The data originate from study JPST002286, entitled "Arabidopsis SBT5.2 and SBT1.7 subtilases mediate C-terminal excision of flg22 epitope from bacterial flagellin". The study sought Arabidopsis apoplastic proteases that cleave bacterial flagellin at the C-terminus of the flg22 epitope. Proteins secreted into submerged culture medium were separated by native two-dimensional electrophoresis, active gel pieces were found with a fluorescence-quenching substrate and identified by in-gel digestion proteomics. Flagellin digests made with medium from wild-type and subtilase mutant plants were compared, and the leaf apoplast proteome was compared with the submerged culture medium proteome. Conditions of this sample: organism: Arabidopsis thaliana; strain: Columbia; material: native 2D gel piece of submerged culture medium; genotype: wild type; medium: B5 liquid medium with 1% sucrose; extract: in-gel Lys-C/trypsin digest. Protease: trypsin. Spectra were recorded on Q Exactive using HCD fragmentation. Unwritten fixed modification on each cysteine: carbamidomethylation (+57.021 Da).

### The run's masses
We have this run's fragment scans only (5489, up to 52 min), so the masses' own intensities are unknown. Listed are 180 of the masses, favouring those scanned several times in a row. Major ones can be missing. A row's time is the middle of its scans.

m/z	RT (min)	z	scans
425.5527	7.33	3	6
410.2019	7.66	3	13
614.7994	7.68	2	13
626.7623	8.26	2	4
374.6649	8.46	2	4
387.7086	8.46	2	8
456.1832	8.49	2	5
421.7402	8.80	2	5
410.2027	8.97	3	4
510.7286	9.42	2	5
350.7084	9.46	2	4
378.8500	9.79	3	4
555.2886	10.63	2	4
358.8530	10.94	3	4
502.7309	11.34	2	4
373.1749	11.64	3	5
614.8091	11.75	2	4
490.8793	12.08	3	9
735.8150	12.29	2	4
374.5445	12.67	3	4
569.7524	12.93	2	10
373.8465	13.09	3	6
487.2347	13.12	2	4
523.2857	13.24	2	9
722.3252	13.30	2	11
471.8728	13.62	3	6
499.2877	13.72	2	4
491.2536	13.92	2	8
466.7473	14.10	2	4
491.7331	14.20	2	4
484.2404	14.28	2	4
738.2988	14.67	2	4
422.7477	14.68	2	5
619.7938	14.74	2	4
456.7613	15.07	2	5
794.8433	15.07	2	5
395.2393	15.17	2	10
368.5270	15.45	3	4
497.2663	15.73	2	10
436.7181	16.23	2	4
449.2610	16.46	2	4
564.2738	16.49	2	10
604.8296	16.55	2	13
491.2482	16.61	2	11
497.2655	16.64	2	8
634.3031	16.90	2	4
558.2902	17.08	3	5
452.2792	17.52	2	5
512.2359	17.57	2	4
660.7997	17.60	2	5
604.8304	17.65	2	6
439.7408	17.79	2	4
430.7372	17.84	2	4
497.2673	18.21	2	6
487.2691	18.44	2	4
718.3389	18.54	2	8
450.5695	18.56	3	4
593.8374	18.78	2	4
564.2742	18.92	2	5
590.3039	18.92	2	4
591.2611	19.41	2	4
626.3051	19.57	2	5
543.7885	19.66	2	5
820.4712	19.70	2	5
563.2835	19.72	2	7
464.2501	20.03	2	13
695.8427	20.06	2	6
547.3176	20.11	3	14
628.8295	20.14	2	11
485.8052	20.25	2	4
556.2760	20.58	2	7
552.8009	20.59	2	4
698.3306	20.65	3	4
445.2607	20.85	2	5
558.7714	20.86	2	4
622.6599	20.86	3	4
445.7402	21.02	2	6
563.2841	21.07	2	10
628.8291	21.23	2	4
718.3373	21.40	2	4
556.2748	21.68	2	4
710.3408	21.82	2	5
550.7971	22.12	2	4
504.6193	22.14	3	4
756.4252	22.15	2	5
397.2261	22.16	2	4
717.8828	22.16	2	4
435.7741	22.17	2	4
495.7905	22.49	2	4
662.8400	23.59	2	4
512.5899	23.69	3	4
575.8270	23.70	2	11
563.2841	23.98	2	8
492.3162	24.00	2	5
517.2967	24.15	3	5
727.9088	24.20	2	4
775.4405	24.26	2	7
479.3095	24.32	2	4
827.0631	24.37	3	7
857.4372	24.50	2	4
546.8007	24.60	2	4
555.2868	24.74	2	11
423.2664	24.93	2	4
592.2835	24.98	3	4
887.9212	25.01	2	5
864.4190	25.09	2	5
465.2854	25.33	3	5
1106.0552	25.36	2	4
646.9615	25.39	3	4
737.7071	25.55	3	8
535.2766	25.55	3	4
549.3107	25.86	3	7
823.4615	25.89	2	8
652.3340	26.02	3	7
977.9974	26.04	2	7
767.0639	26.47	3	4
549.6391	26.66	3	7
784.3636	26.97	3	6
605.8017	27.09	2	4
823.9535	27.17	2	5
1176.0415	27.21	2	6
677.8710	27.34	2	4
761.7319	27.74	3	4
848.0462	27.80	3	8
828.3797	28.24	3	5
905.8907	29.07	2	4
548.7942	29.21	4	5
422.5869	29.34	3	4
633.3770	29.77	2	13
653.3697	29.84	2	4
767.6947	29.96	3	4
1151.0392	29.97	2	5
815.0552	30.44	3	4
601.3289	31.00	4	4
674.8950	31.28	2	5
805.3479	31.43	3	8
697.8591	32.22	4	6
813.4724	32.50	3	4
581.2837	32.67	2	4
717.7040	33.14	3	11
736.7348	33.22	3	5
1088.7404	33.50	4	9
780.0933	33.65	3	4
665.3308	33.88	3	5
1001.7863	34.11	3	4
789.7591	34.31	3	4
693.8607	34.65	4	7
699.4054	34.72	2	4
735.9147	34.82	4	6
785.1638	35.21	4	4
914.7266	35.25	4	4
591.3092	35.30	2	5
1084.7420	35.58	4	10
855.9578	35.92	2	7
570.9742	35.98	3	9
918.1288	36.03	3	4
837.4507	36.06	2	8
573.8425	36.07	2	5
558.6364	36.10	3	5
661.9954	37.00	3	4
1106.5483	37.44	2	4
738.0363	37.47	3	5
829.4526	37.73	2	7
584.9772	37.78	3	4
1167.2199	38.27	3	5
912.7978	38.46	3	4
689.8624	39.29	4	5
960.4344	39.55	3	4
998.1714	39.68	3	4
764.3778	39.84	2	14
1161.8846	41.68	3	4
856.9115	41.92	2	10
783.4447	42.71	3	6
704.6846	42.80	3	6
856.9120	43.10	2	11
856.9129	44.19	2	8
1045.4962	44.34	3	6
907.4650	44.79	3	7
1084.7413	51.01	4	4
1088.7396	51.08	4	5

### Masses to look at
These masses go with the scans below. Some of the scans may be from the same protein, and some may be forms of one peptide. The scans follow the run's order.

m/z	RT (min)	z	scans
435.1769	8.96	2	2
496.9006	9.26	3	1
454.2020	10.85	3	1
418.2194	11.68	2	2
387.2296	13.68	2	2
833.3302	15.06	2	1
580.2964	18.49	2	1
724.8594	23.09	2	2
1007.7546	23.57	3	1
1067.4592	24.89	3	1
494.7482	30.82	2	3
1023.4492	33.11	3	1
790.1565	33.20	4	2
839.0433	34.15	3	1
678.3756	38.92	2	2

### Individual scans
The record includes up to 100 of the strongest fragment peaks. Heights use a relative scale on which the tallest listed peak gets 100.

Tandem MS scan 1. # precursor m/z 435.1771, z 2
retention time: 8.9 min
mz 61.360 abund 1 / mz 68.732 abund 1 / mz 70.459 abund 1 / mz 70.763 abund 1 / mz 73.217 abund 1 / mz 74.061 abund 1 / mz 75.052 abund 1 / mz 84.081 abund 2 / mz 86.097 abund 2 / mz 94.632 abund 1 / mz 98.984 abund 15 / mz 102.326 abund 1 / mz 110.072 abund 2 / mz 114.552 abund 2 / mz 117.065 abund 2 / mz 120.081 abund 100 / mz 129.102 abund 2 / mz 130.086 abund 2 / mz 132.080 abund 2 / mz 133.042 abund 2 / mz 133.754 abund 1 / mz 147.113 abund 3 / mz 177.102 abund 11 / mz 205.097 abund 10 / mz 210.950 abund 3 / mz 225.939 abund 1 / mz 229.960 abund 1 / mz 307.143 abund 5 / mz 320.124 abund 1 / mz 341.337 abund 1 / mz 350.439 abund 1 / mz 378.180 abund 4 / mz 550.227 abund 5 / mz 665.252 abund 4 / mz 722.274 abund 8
Best candidate: FGDGDACK
Confidence: 0.99
Other possibilities: none
From: Thaumatin-like protein (At4g38660, A0A654FWQ7, Arabidopsis thaliana)
Fragment ions: 84.081 is imm(K-NH3), 120.081 is imm(F), 129.102 is y1-H2O, 130.086 is y1-NH3, 133.042 is imm(C(cam)), 147.113 is y1, 177.102 is a2, 205.097 is b2, 307.143 is y2, 320.124 is b3, 378.180 is y3, 550.227 is y5, 665.252 is y6, 722.274 is y7

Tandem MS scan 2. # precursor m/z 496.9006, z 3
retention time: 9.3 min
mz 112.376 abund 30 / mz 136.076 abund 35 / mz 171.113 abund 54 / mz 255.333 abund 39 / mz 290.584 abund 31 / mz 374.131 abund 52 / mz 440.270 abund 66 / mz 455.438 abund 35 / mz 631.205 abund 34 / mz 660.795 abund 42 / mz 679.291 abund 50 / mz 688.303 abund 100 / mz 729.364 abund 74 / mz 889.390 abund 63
Best candidate: LGSNDICSSDHRK
Confidence: 0.90
Other possibilities: none
From: Probable beta-D-xylosidase 6 (BXL6, Q9LXA8, Arabidopsis thaliana)
Fragment ions: 171.113 is b2, 374.131 is GSND internal, 440.270 is y3, 679.291 is y12-H2O++, 688.303 is y12++, 729.364 is y6, 889.390 is y7

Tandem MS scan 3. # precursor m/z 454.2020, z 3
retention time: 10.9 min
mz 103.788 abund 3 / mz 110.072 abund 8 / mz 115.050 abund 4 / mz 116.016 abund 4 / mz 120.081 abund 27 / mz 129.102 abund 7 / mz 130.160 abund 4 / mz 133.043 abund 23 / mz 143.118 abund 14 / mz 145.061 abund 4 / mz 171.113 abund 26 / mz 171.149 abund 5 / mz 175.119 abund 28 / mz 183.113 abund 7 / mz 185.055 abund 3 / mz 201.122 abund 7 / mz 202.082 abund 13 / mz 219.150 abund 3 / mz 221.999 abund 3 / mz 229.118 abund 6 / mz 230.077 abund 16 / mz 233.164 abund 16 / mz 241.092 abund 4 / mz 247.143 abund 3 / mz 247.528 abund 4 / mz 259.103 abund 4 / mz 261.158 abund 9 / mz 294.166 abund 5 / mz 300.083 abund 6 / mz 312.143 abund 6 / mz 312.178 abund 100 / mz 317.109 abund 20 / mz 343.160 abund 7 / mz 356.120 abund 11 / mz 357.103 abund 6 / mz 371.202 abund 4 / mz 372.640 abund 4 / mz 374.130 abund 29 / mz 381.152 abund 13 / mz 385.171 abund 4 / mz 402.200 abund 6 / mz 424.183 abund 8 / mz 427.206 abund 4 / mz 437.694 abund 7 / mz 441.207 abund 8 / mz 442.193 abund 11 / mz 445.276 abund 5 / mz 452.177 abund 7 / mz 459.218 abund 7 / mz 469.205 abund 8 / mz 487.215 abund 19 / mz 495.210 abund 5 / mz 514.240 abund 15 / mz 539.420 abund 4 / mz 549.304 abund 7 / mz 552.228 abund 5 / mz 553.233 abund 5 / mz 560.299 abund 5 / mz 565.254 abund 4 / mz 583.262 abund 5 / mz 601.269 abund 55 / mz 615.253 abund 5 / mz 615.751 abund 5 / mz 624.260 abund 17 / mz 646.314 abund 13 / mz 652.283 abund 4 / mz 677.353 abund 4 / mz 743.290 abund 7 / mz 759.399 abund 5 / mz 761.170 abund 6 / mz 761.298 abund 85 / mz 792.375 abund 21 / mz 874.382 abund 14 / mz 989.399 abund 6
Compared with scan 2, the neutral mass is about 128.10 Da lighter. Shared peaks include scan 2's b2. Moved by the same mass, divided by the ion's charge: scan 2's y3 to 312.178 (y2 here), y6 to 601.269 (y5 here), y7 to 761.298 (y6 here), y12++ to 624.260 (y11++ here).
Best candidate: LGSNDICSSDHR
Confidence: 0.99
Other possibilities: none
From: Probable beta-D-xylosidase 6 (BXL6, Q9LXA8, Arabidopsis thaliana)
Fragment ions: 110.072 is imm(H), 133.043 is imm(C(cam)), 143.118 is a2, 145.061 is GS internal, 171.113 is b2, 175.119 is y1, 201.122 is DI-CO internal, 202.082 is SN internal, 229.118 is DI internal, 230.077 is ND internal, 241.092 is GSN-H2O internal, 259.103 is GSN internal, 294.166 is y2-H2O, 312.178 is y2, 317.109 is SND internal, 343.160 is NDI internal, 372.640 is y6-NH3++, 374.130 is GSND internal, 381.152 is y6++, 427.206 is y3, 437.694 is y7++, 459.218 is a5, 469.205 is b5-H2O, 487.215 is b5, 495.210 is y8++, 514.240 is y4, 552.228 is y9++, 601.269 is y5, 615.253 is y11-H2O++, 615.751 is y11-NH3++, 624.260 is y11++, 761.298 is y6, 874.382 is y7, 989.399 is y8

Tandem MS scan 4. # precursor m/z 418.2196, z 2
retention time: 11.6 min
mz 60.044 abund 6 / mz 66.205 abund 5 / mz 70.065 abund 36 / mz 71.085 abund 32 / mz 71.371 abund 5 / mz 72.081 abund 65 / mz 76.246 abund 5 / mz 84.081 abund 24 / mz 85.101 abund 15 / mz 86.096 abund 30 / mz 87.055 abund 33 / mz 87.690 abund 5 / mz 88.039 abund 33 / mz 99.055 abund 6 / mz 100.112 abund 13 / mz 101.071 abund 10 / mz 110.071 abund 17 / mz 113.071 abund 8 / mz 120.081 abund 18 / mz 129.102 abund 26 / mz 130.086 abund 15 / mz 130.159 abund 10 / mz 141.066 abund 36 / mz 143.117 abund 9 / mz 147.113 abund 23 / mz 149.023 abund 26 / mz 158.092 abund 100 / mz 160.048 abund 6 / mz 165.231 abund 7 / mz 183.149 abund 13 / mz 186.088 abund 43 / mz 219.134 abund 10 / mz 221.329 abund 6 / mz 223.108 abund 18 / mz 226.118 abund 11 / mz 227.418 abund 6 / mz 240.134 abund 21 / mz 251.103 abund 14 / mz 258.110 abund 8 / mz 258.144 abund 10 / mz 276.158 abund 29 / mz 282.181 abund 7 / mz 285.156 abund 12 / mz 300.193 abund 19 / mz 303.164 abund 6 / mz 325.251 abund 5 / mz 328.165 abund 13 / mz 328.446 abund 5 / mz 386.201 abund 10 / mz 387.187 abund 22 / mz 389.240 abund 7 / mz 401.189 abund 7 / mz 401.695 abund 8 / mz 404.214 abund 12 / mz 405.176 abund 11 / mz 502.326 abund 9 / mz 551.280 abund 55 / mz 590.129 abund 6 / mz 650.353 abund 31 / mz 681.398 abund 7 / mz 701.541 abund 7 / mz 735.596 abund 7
Best candidate: NAVFQEK
Confidence: 0.99
Other possibilities: none
From: At4g34150 (At4g34150, Q945K9, Arabidopsis thaliana)
Fragment ions: 72.081 is imm(V), 84.081 is imm(K-NH3), 87.055 is a1, 101.071 is imm(Q), 120.081 is imm(F), 129.102 is y1-H2O, 130.086 is y1-NH3, 147.113 is y1, 158.092 is a2, 186.088 is b2, 258.110 is QE internal, 258.144 is y2-H2O, 276.158 is y2, 285.156 is b3, 386.201 is y3-H2O, 387.187 is y3-NH3, 404.214 is y3, 405.176 is FQE internal, 551.280 is y4, 650.353 is y5

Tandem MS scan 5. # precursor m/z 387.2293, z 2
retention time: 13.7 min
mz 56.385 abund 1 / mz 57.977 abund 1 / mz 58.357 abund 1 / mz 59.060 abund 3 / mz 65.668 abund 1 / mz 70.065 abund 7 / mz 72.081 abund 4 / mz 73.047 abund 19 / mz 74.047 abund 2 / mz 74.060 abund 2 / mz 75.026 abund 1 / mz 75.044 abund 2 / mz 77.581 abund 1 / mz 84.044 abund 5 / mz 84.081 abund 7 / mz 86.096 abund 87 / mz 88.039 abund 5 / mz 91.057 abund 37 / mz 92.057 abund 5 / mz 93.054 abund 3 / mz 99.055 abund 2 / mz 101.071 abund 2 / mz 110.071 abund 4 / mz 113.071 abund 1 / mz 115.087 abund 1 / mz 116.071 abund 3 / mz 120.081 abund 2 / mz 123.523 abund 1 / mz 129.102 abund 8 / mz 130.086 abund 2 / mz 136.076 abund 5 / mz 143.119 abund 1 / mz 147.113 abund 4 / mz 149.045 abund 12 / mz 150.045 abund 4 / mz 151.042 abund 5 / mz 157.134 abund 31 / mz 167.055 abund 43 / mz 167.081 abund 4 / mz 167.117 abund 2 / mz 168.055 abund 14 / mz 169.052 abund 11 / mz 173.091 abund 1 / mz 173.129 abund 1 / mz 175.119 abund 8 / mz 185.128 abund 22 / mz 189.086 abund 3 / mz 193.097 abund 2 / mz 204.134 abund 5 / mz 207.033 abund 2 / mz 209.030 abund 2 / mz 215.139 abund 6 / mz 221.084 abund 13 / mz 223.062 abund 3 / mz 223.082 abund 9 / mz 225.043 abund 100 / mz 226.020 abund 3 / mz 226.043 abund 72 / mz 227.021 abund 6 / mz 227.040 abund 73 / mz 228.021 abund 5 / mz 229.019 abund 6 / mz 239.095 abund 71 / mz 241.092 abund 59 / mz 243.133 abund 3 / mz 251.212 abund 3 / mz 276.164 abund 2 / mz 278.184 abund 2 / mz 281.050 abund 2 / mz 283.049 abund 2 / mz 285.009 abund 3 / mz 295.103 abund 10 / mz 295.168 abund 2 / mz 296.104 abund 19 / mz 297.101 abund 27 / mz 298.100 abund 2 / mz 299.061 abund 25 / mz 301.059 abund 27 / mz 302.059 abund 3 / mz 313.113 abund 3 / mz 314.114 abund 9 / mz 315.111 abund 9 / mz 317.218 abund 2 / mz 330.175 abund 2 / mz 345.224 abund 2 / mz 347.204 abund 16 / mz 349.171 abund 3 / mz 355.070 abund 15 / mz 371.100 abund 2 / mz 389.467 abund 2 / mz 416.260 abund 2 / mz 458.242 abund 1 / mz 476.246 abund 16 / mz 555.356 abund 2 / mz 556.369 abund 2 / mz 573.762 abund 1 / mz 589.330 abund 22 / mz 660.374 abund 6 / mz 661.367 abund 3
Best candidate: LALEATR
Confidence: 0.85
Other possibilities: none
From: Probable beta-D-xylosidase 6 (BXL6, Q9LXA8, Arabidopsis thaliana) (or a close relative)
Fragment ions: 74.060 is imm(T), 84.044 is imm(E-H2O), 86.096 is imm(L/I), 157.134 is a2, 167.117 is b2-H2O, 175.119 is y1, 185.128 is b2, 276.164 is y2, 295.168 is y5++, 330.175 is y3-NH3, 347.204 is y3, 476.246 is y4, 589.330 is y5, 660.374 is y6

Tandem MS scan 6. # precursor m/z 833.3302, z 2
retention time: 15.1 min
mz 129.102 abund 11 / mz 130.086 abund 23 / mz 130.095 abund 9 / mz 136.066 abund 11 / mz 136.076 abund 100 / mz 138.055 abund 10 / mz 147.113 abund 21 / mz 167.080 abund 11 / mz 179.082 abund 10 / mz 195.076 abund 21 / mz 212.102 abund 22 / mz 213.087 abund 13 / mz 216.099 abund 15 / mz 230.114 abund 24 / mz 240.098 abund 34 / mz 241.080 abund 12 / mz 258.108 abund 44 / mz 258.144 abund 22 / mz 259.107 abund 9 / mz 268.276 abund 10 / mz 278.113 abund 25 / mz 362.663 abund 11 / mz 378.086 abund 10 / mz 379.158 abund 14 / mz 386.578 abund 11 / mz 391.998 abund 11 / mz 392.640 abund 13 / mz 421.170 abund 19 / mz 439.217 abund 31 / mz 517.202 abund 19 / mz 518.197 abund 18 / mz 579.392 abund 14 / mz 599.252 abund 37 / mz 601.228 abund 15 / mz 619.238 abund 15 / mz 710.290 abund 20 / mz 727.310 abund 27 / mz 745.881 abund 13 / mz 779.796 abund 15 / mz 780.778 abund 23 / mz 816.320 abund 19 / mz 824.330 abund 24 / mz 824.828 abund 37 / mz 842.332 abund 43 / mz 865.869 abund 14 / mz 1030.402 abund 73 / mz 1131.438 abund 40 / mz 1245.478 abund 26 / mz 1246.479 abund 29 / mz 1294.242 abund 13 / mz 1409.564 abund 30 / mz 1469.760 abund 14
Best candidate: QEYNTGMDQCYEK
Confidence: 0.99
Other possibilities: none
From: GDSL esterase/lipase 22 (GLL22, Q1H583, Arabidopsis thaliana)
Fragment ions: 129.102 is y1-H2O, 130.086 is y1-NH3, 136.076 is imm(Y), 147.113 is y1, 216.099 is NT internal, 230.114 is a2, 240.098 is b2-H2O, 241.080 is b2-NH3, 258.108 is b2, 258.144 is y2-H2O, 278.113 is YN internal, 379.158 is YNT internal, 421.170 is b3, 439.217 is y3, 517.202 is b4-H2O, 518.197 is b4-NH3, 599.252 is y4, 619.238 is b5-NH3, 710.290 is y5-NH3, 727.310 is y5, 824.330 is b7, 824.828 is prec-NH3++, 842.332 is y6, 1030.402 is y8, 1131.438 is y9, 1245.478 is y10, 1246.479 is y10 isotope

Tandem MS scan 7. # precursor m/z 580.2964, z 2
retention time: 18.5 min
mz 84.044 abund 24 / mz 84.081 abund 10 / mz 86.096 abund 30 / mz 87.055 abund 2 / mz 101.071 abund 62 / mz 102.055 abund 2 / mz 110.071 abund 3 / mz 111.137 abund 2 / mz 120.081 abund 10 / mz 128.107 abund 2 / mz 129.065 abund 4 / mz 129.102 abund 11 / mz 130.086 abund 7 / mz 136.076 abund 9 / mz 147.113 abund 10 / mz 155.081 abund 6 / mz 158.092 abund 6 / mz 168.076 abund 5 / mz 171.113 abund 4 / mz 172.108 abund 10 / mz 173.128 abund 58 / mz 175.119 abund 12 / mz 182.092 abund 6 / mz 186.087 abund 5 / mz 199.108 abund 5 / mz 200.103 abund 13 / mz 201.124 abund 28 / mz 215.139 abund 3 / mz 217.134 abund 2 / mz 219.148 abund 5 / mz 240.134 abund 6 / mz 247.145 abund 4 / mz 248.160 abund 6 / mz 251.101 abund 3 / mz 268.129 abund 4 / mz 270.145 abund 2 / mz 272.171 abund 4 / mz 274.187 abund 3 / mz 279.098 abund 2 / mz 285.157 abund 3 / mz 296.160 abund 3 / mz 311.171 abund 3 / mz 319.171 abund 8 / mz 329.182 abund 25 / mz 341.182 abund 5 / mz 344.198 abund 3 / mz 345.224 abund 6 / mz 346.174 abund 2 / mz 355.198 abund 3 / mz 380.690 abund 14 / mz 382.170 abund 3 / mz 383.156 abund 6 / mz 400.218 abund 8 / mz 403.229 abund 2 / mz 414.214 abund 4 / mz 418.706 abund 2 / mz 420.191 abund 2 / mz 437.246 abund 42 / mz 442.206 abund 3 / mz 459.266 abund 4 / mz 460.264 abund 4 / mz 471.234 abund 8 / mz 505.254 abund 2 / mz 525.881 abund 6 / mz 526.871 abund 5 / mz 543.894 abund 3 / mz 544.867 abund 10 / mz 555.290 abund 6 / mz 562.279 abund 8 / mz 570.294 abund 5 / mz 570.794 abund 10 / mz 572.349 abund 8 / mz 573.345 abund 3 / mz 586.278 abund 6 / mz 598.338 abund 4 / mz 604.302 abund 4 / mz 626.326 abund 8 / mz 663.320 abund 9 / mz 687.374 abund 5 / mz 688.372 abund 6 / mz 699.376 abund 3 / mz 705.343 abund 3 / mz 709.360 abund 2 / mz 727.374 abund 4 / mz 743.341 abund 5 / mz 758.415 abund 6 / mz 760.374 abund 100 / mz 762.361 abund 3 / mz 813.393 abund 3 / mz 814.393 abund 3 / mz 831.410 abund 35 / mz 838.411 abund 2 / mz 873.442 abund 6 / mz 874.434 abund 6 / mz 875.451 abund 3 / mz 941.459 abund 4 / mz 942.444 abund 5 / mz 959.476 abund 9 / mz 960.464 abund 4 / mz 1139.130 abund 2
Best candidate: SLQAPTGWSGR
Confidence: 0.99
Other possibilities: none
From: Thaumatin-like protein (At4g38660, A0A654FWQ7, Arabidopsis thaliana)
Fragment ions: 84.044 is imm(Q-NH3), 86.096 is imm(L/I), 101.071 is imm(Q), 158.092 is y1-NH3, 171.113 is PT-CO internal, 172.108 is QA-CO internal, 173.128 is a2, 175.119 is y1, 199.108 is PT internal, 200.103 is QA internal, 201.124 is b2, 270.145 is APT internal, 311.171 is b3-H2O, 319.171 is y3, 329.182 is b3, 380.690 is y7++, 400.218 is b4, 442.206 is PTGW internal, 471.234 is y9-H2O++, 505.254 is y4, 562.279 is y5, 663.320 is y6, 743.341 is y7-NH3, 760.374 is y7, 813.393 is y8-H2O, 831.410 is y8, 941.459 is y9-H2O, 942.444 is y9-NH3, 959.476 is y9

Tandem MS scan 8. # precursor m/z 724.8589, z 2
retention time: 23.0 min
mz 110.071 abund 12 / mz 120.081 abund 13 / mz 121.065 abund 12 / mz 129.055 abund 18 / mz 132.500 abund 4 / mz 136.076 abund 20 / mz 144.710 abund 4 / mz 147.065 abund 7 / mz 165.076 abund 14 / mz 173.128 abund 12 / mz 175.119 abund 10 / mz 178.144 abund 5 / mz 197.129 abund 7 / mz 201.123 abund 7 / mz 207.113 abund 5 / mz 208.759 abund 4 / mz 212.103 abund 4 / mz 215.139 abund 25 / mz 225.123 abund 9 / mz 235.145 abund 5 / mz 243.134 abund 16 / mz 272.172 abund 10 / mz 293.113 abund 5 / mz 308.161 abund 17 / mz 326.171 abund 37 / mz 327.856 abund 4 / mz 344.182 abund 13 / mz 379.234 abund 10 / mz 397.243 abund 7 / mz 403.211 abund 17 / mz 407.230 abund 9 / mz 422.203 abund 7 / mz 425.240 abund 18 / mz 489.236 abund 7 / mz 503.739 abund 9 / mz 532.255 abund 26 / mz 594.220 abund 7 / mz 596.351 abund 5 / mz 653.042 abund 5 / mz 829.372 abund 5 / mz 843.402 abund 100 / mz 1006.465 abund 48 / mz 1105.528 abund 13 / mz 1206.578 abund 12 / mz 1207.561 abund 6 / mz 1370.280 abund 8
Best candidate: ELTVYPVDEPMR
Confidence: 0.99
Other possibilities: none
From: GDSL esterase/lipase 22 (GLL22, Q1H583, Arabidopsis thaliana)
Fragment ions: 136.076 is imm(Y), 173.128 is TV-CO internal, 175.119 is y1, 197.129 is PV internal, 201.123 is TV internal, 215.139 is a2, 225.123 is b2-H2O, 243.134 is b2, 326.171 is b3-H2O, 344.182 is b3, 403.211 is y3, 422.203 is y7++, 425.240 is b4-H2O, 503.739 is y8++, 532.255 is y4, 843.402 is y7, 1006.465 is y8, 1105.528 is y9, 1206.578 is y10

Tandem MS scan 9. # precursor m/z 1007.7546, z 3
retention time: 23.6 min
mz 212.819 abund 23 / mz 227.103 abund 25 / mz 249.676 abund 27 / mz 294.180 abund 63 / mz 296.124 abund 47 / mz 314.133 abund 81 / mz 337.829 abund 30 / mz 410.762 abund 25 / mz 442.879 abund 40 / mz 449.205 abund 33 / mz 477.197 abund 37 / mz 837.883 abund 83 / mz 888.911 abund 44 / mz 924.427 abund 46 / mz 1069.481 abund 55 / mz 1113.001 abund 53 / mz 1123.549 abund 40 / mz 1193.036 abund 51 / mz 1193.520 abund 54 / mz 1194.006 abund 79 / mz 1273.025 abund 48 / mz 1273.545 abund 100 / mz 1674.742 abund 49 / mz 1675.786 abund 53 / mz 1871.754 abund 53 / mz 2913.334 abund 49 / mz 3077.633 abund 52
Best candidate: SPEYCCSGAYATPSSCRPSVYSEMFK
Confidence: 0.90
Other possibilities: none
From: Thaumatin-like protein (At4g38660, A0A654FWQ7, Arabidopsis thaliana)
Fragment ions: 227.103 is PE internal, 294.180 is y2, 296.124 is b3-H2O, 314.133 is b3, 449.205 is a4, 477.197 is b4, 837.883 is y14++, 1069.481 is y19++, 1113.001 is y20++, 1193.036 is y21++, 1273.025 is y22++, 1674.742 is y14

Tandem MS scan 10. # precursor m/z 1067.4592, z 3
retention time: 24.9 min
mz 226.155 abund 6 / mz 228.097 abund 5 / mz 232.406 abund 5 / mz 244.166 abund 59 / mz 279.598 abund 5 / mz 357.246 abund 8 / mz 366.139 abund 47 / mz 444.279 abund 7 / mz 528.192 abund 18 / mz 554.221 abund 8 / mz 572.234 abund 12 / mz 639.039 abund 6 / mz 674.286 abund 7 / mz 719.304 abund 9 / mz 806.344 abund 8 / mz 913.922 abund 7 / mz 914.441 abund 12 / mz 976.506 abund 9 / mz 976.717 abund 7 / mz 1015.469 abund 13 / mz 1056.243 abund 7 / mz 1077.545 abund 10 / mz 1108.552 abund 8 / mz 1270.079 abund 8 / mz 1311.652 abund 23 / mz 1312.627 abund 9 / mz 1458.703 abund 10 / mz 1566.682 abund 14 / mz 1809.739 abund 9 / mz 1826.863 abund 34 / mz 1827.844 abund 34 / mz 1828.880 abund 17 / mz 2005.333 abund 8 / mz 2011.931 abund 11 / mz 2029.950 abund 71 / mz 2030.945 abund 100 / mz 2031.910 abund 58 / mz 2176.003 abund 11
Best candidate: no peptide assigned

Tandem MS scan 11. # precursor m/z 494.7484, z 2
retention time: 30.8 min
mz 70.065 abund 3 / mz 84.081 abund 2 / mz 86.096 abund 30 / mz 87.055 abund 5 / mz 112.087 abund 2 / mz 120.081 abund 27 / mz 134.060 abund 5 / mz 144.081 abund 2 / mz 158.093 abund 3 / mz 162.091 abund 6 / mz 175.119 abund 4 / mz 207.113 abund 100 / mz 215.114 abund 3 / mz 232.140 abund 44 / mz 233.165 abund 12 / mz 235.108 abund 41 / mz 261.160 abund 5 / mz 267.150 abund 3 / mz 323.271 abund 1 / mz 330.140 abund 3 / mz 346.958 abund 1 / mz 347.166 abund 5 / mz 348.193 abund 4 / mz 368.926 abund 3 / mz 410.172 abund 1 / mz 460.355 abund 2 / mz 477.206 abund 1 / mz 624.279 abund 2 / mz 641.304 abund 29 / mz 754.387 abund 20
Best candidate: SFLFFDGR
Confidence: 0.99
Other possibilities: none
From: GDSL esterase/lipase 22 (GLL22, Q1H583, Arabidopsis thaliana) (or a close relative)
Fragment ions: 86.096 is imm(L/I), 112.087 is imm(R-NH3), 120.081 is imm(F), 158.093 is y1-NH3, 175.119 is y1, 207.113 is a2, 215.114 is y2-NH3, 232.140 is y2, 233.165 is FL-CO internal, 235.108 is b2, 261.160 is FL internal, 330.140 is y3-NH3, 347.166 is y3, 348.193 is b3, 410.172 is FFD internal, 477.206 is y4-NH3, 624.279 is y5-NH3, 641.304 is y5, 754.387 is y6

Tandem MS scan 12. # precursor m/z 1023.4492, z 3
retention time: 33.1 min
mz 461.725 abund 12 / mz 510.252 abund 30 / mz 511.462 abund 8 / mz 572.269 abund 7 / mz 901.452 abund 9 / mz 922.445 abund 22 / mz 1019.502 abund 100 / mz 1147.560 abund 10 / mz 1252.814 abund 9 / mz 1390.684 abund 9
Best candidate: YDFNAVVTEQDMEDTYQPPFETCIR
Confidence: 0.60
Other possibilities: none
From: Probable beta-D-xylosidase 6 (BXL6, Q9LXA8, Arabidopsis thaliana), if the peptide is right
Fragment ions: 461.725 is y7++, 510.252 is y8++, 572.269 is PPFET internal, 922.445 is y7, 1019.502 is y8, 1147.560 is y9

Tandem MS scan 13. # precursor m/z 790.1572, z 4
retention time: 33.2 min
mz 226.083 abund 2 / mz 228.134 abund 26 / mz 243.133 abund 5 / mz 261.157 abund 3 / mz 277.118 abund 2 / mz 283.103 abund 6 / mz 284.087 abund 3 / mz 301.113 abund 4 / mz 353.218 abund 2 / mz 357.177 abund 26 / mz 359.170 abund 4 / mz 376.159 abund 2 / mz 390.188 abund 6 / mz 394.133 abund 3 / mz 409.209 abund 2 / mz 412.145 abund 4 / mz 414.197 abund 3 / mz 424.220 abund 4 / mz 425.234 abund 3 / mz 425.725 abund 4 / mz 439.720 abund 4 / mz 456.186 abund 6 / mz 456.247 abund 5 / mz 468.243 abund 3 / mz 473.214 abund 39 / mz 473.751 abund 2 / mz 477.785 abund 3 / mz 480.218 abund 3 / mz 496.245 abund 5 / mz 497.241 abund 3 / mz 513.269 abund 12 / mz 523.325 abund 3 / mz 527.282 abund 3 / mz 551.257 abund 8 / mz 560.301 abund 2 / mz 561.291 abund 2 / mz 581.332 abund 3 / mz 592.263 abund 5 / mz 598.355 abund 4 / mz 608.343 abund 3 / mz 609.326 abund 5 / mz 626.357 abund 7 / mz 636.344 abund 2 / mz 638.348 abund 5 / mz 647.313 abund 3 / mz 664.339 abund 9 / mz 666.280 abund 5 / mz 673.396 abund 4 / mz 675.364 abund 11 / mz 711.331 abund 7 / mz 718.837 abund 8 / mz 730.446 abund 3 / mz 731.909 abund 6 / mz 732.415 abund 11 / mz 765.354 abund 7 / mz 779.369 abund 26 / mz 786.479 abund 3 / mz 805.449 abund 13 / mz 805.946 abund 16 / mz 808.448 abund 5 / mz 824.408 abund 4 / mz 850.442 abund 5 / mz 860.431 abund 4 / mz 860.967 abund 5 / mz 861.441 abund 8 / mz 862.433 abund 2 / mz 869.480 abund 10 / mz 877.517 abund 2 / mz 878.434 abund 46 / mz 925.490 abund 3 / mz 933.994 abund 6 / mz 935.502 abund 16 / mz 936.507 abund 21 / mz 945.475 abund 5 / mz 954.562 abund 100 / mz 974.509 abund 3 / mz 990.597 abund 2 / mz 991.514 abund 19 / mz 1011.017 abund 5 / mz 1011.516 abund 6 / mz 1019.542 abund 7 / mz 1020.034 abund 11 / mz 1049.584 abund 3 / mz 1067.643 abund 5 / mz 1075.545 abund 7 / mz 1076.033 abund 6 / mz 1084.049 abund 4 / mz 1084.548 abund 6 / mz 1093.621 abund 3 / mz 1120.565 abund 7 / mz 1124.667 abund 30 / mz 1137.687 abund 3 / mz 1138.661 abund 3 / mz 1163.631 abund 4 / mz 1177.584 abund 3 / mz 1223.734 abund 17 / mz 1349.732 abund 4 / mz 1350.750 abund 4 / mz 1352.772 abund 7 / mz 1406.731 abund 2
Best candidate: none found
Several fragments fit a peptide of similar m/z: NLEVGIPALLQDGIK [z=2] - 228.134 is b2, 357.177 is b3, 456.247 is b4, 513.269 is b5, 560.301 is y5, 954.562 is y9, 1067.643 is y10, 1124.667 is y11, 1223.734 is y12, 1352.772 is y13

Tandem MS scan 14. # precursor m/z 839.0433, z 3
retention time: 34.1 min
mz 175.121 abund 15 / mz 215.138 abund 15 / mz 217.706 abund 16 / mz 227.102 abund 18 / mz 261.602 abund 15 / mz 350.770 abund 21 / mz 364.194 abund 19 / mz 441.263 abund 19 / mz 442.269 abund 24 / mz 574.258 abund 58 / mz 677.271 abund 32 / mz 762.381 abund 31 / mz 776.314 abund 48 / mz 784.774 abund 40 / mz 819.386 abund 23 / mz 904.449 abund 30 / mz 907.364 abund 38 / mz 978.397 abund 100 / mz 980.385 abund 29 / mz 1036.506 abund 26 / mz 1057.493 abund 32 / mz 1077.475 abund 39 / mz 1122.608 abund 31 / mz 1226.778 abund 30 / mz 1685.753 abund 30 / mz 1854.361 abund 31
Best candidate: LPTTWYPESFTDVAMSDMHMR
Confidence: 0.90
Other possibilities: none
From: Probable beta-D-xylosidase 6 (BXL6, Q9LXA8, Arabidopsis thaliana)
Fragment ions: 175.121 is y1, 227.102 is PE internal, 574.258 is y4, 762.381 is b6, 776.314 is y6, 907.364 is y7, 978.397 is y8, 1057.493 is b9-H2O, 1077.475 is y9

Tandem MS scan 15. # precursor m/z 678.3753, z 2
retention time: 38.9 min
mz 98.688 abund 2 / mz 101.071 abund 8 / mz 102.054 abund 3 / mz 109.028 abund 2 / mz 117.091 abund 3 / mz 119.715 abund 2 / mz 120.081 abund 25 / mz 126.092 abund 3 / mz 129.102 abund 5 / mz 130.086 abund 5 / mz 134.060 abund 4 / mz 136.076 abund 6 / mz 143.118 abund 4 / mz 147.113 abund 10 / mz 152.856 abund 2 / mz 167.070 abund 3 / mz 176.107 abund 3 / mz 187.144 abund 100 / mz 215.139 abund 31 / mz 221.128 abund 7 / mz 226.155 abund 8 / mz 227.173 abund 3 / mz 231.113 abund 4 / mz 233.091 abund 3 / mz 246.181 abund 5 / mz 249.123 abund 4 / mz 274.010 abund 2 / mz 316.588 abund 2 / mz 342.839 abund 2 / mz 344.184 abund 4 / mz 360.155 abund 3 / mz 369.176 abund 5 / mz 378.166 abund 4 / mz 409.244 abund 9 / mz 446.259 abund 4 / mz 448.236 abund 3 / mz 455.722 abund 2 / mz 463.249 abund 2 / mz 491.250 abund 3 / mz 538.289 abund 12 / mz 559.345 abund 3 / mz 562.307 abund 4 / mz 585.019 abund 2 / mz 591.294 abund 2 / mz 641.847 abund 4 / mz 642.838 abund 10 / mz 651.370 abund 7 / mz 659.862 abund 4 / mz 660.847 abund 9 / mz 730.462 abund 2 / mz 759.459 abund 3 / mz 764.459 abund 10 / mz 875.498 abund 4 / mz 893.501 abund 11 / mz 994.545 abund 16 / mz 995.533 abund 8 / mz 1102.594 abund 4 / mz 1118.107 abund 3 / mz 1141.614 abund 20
Best candidate: TLFTELLEYVK
Confidence: 0.99
Other possibilities: none
From: Probable beta-D-xylosidase 6 (BXL6, Q9LXA8, Arabidopsis thaliana)
Fragment ions: 102.054 is imm(E), 120.081 is imm(F), 129.102 is y1-H2O, 130.086 is y1-NH3, 136.076 is imm(Y), 147.113 is y1, 187.144 is a2, 215.139 is b2, 221.128 is FT-CO internal, 231.113 is FT-H2O internal, 246.181 is y2, 249.123 is FT internal, 344.184 is TEL internal, 360.155 is FTE-H2O internal, 378.166 is FTE internal, 409.244 is y3, 491.250 is LFTE internal, 538.289 is y4, 562.307 is y9-H2O++, 651.370 is y5, 764.459 is y6, 893.501 is y7, 994.545 is y8, 1141.614 is y9

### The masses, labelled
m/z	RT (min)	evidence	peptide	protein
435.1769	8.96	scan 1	FGDGDACK	Thaumatin-like protein (A0A654FWQ7)
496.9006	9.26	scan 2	LGSNDICSSDHRK	BXL6
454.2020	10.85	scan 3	LGSNDICSSDHR	BXL6
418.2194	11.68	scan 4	NAVFQEK	At4g34150 (Q945K9)
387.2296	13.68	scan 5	LALEATR	BXL6 (or a close relative)
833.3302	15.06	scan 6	QEYNTGMDQCYEK	GLL22
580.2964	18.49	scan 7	SLQAPTGWSGR	Thaumatin-like protein (A0A654FWQ7)
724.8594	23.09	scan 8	ELTVYPVDEPMR	GLL22
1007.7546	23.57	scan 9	SPEYCCSGAYATPSSCRPSVYSEMFK	Thaumatin-like protein (A0A654FWQ7)
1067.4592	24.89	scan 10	no label	-
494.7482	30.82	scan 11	SFLFFDGR	GLL22 (or a close relative)
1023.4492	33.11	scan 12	YDFNAVVTEQDMEDTYQPPFETCIR (uncertain)	BXL6, if the peptide is right
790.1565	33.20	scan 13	no label	-
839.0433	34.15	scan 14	LPTTWYPESFTDVAMSDMHMR	BXL6
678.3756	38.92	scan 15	TLFTELLEYVK	BXL6

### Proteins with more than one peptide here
- Scans 1, 7 and 9: 3 peptides of Thaumatin-like protein (At4g38660, A0A654FWQ7, Arabidopsis thaliana). These scans cover residues 69-79, 174-181 and 189-214 of its 345 residues.
- Scans 2, 3, 5, 14 and 15: 5 peptides of Probable beta-D-xylosidase 6 (BXL6, Q9LXA8, Arabidopsis thaliana). These scans cover residues 393-412, 461-471 and 596-616 of its 792 residues. 1 of the peptides could also come from a close relative. Scan 12 may belong here too.
- Scans 6, 8 and 11: 3 peptides of GDSL esterase/lipase 22 (GLL22, Q1H583, Arabidopsis thaliana). These scans cover residues 220-232, 317-324 and 353-364 of its 391 residues. 1 of the peptides could also come from a close relative.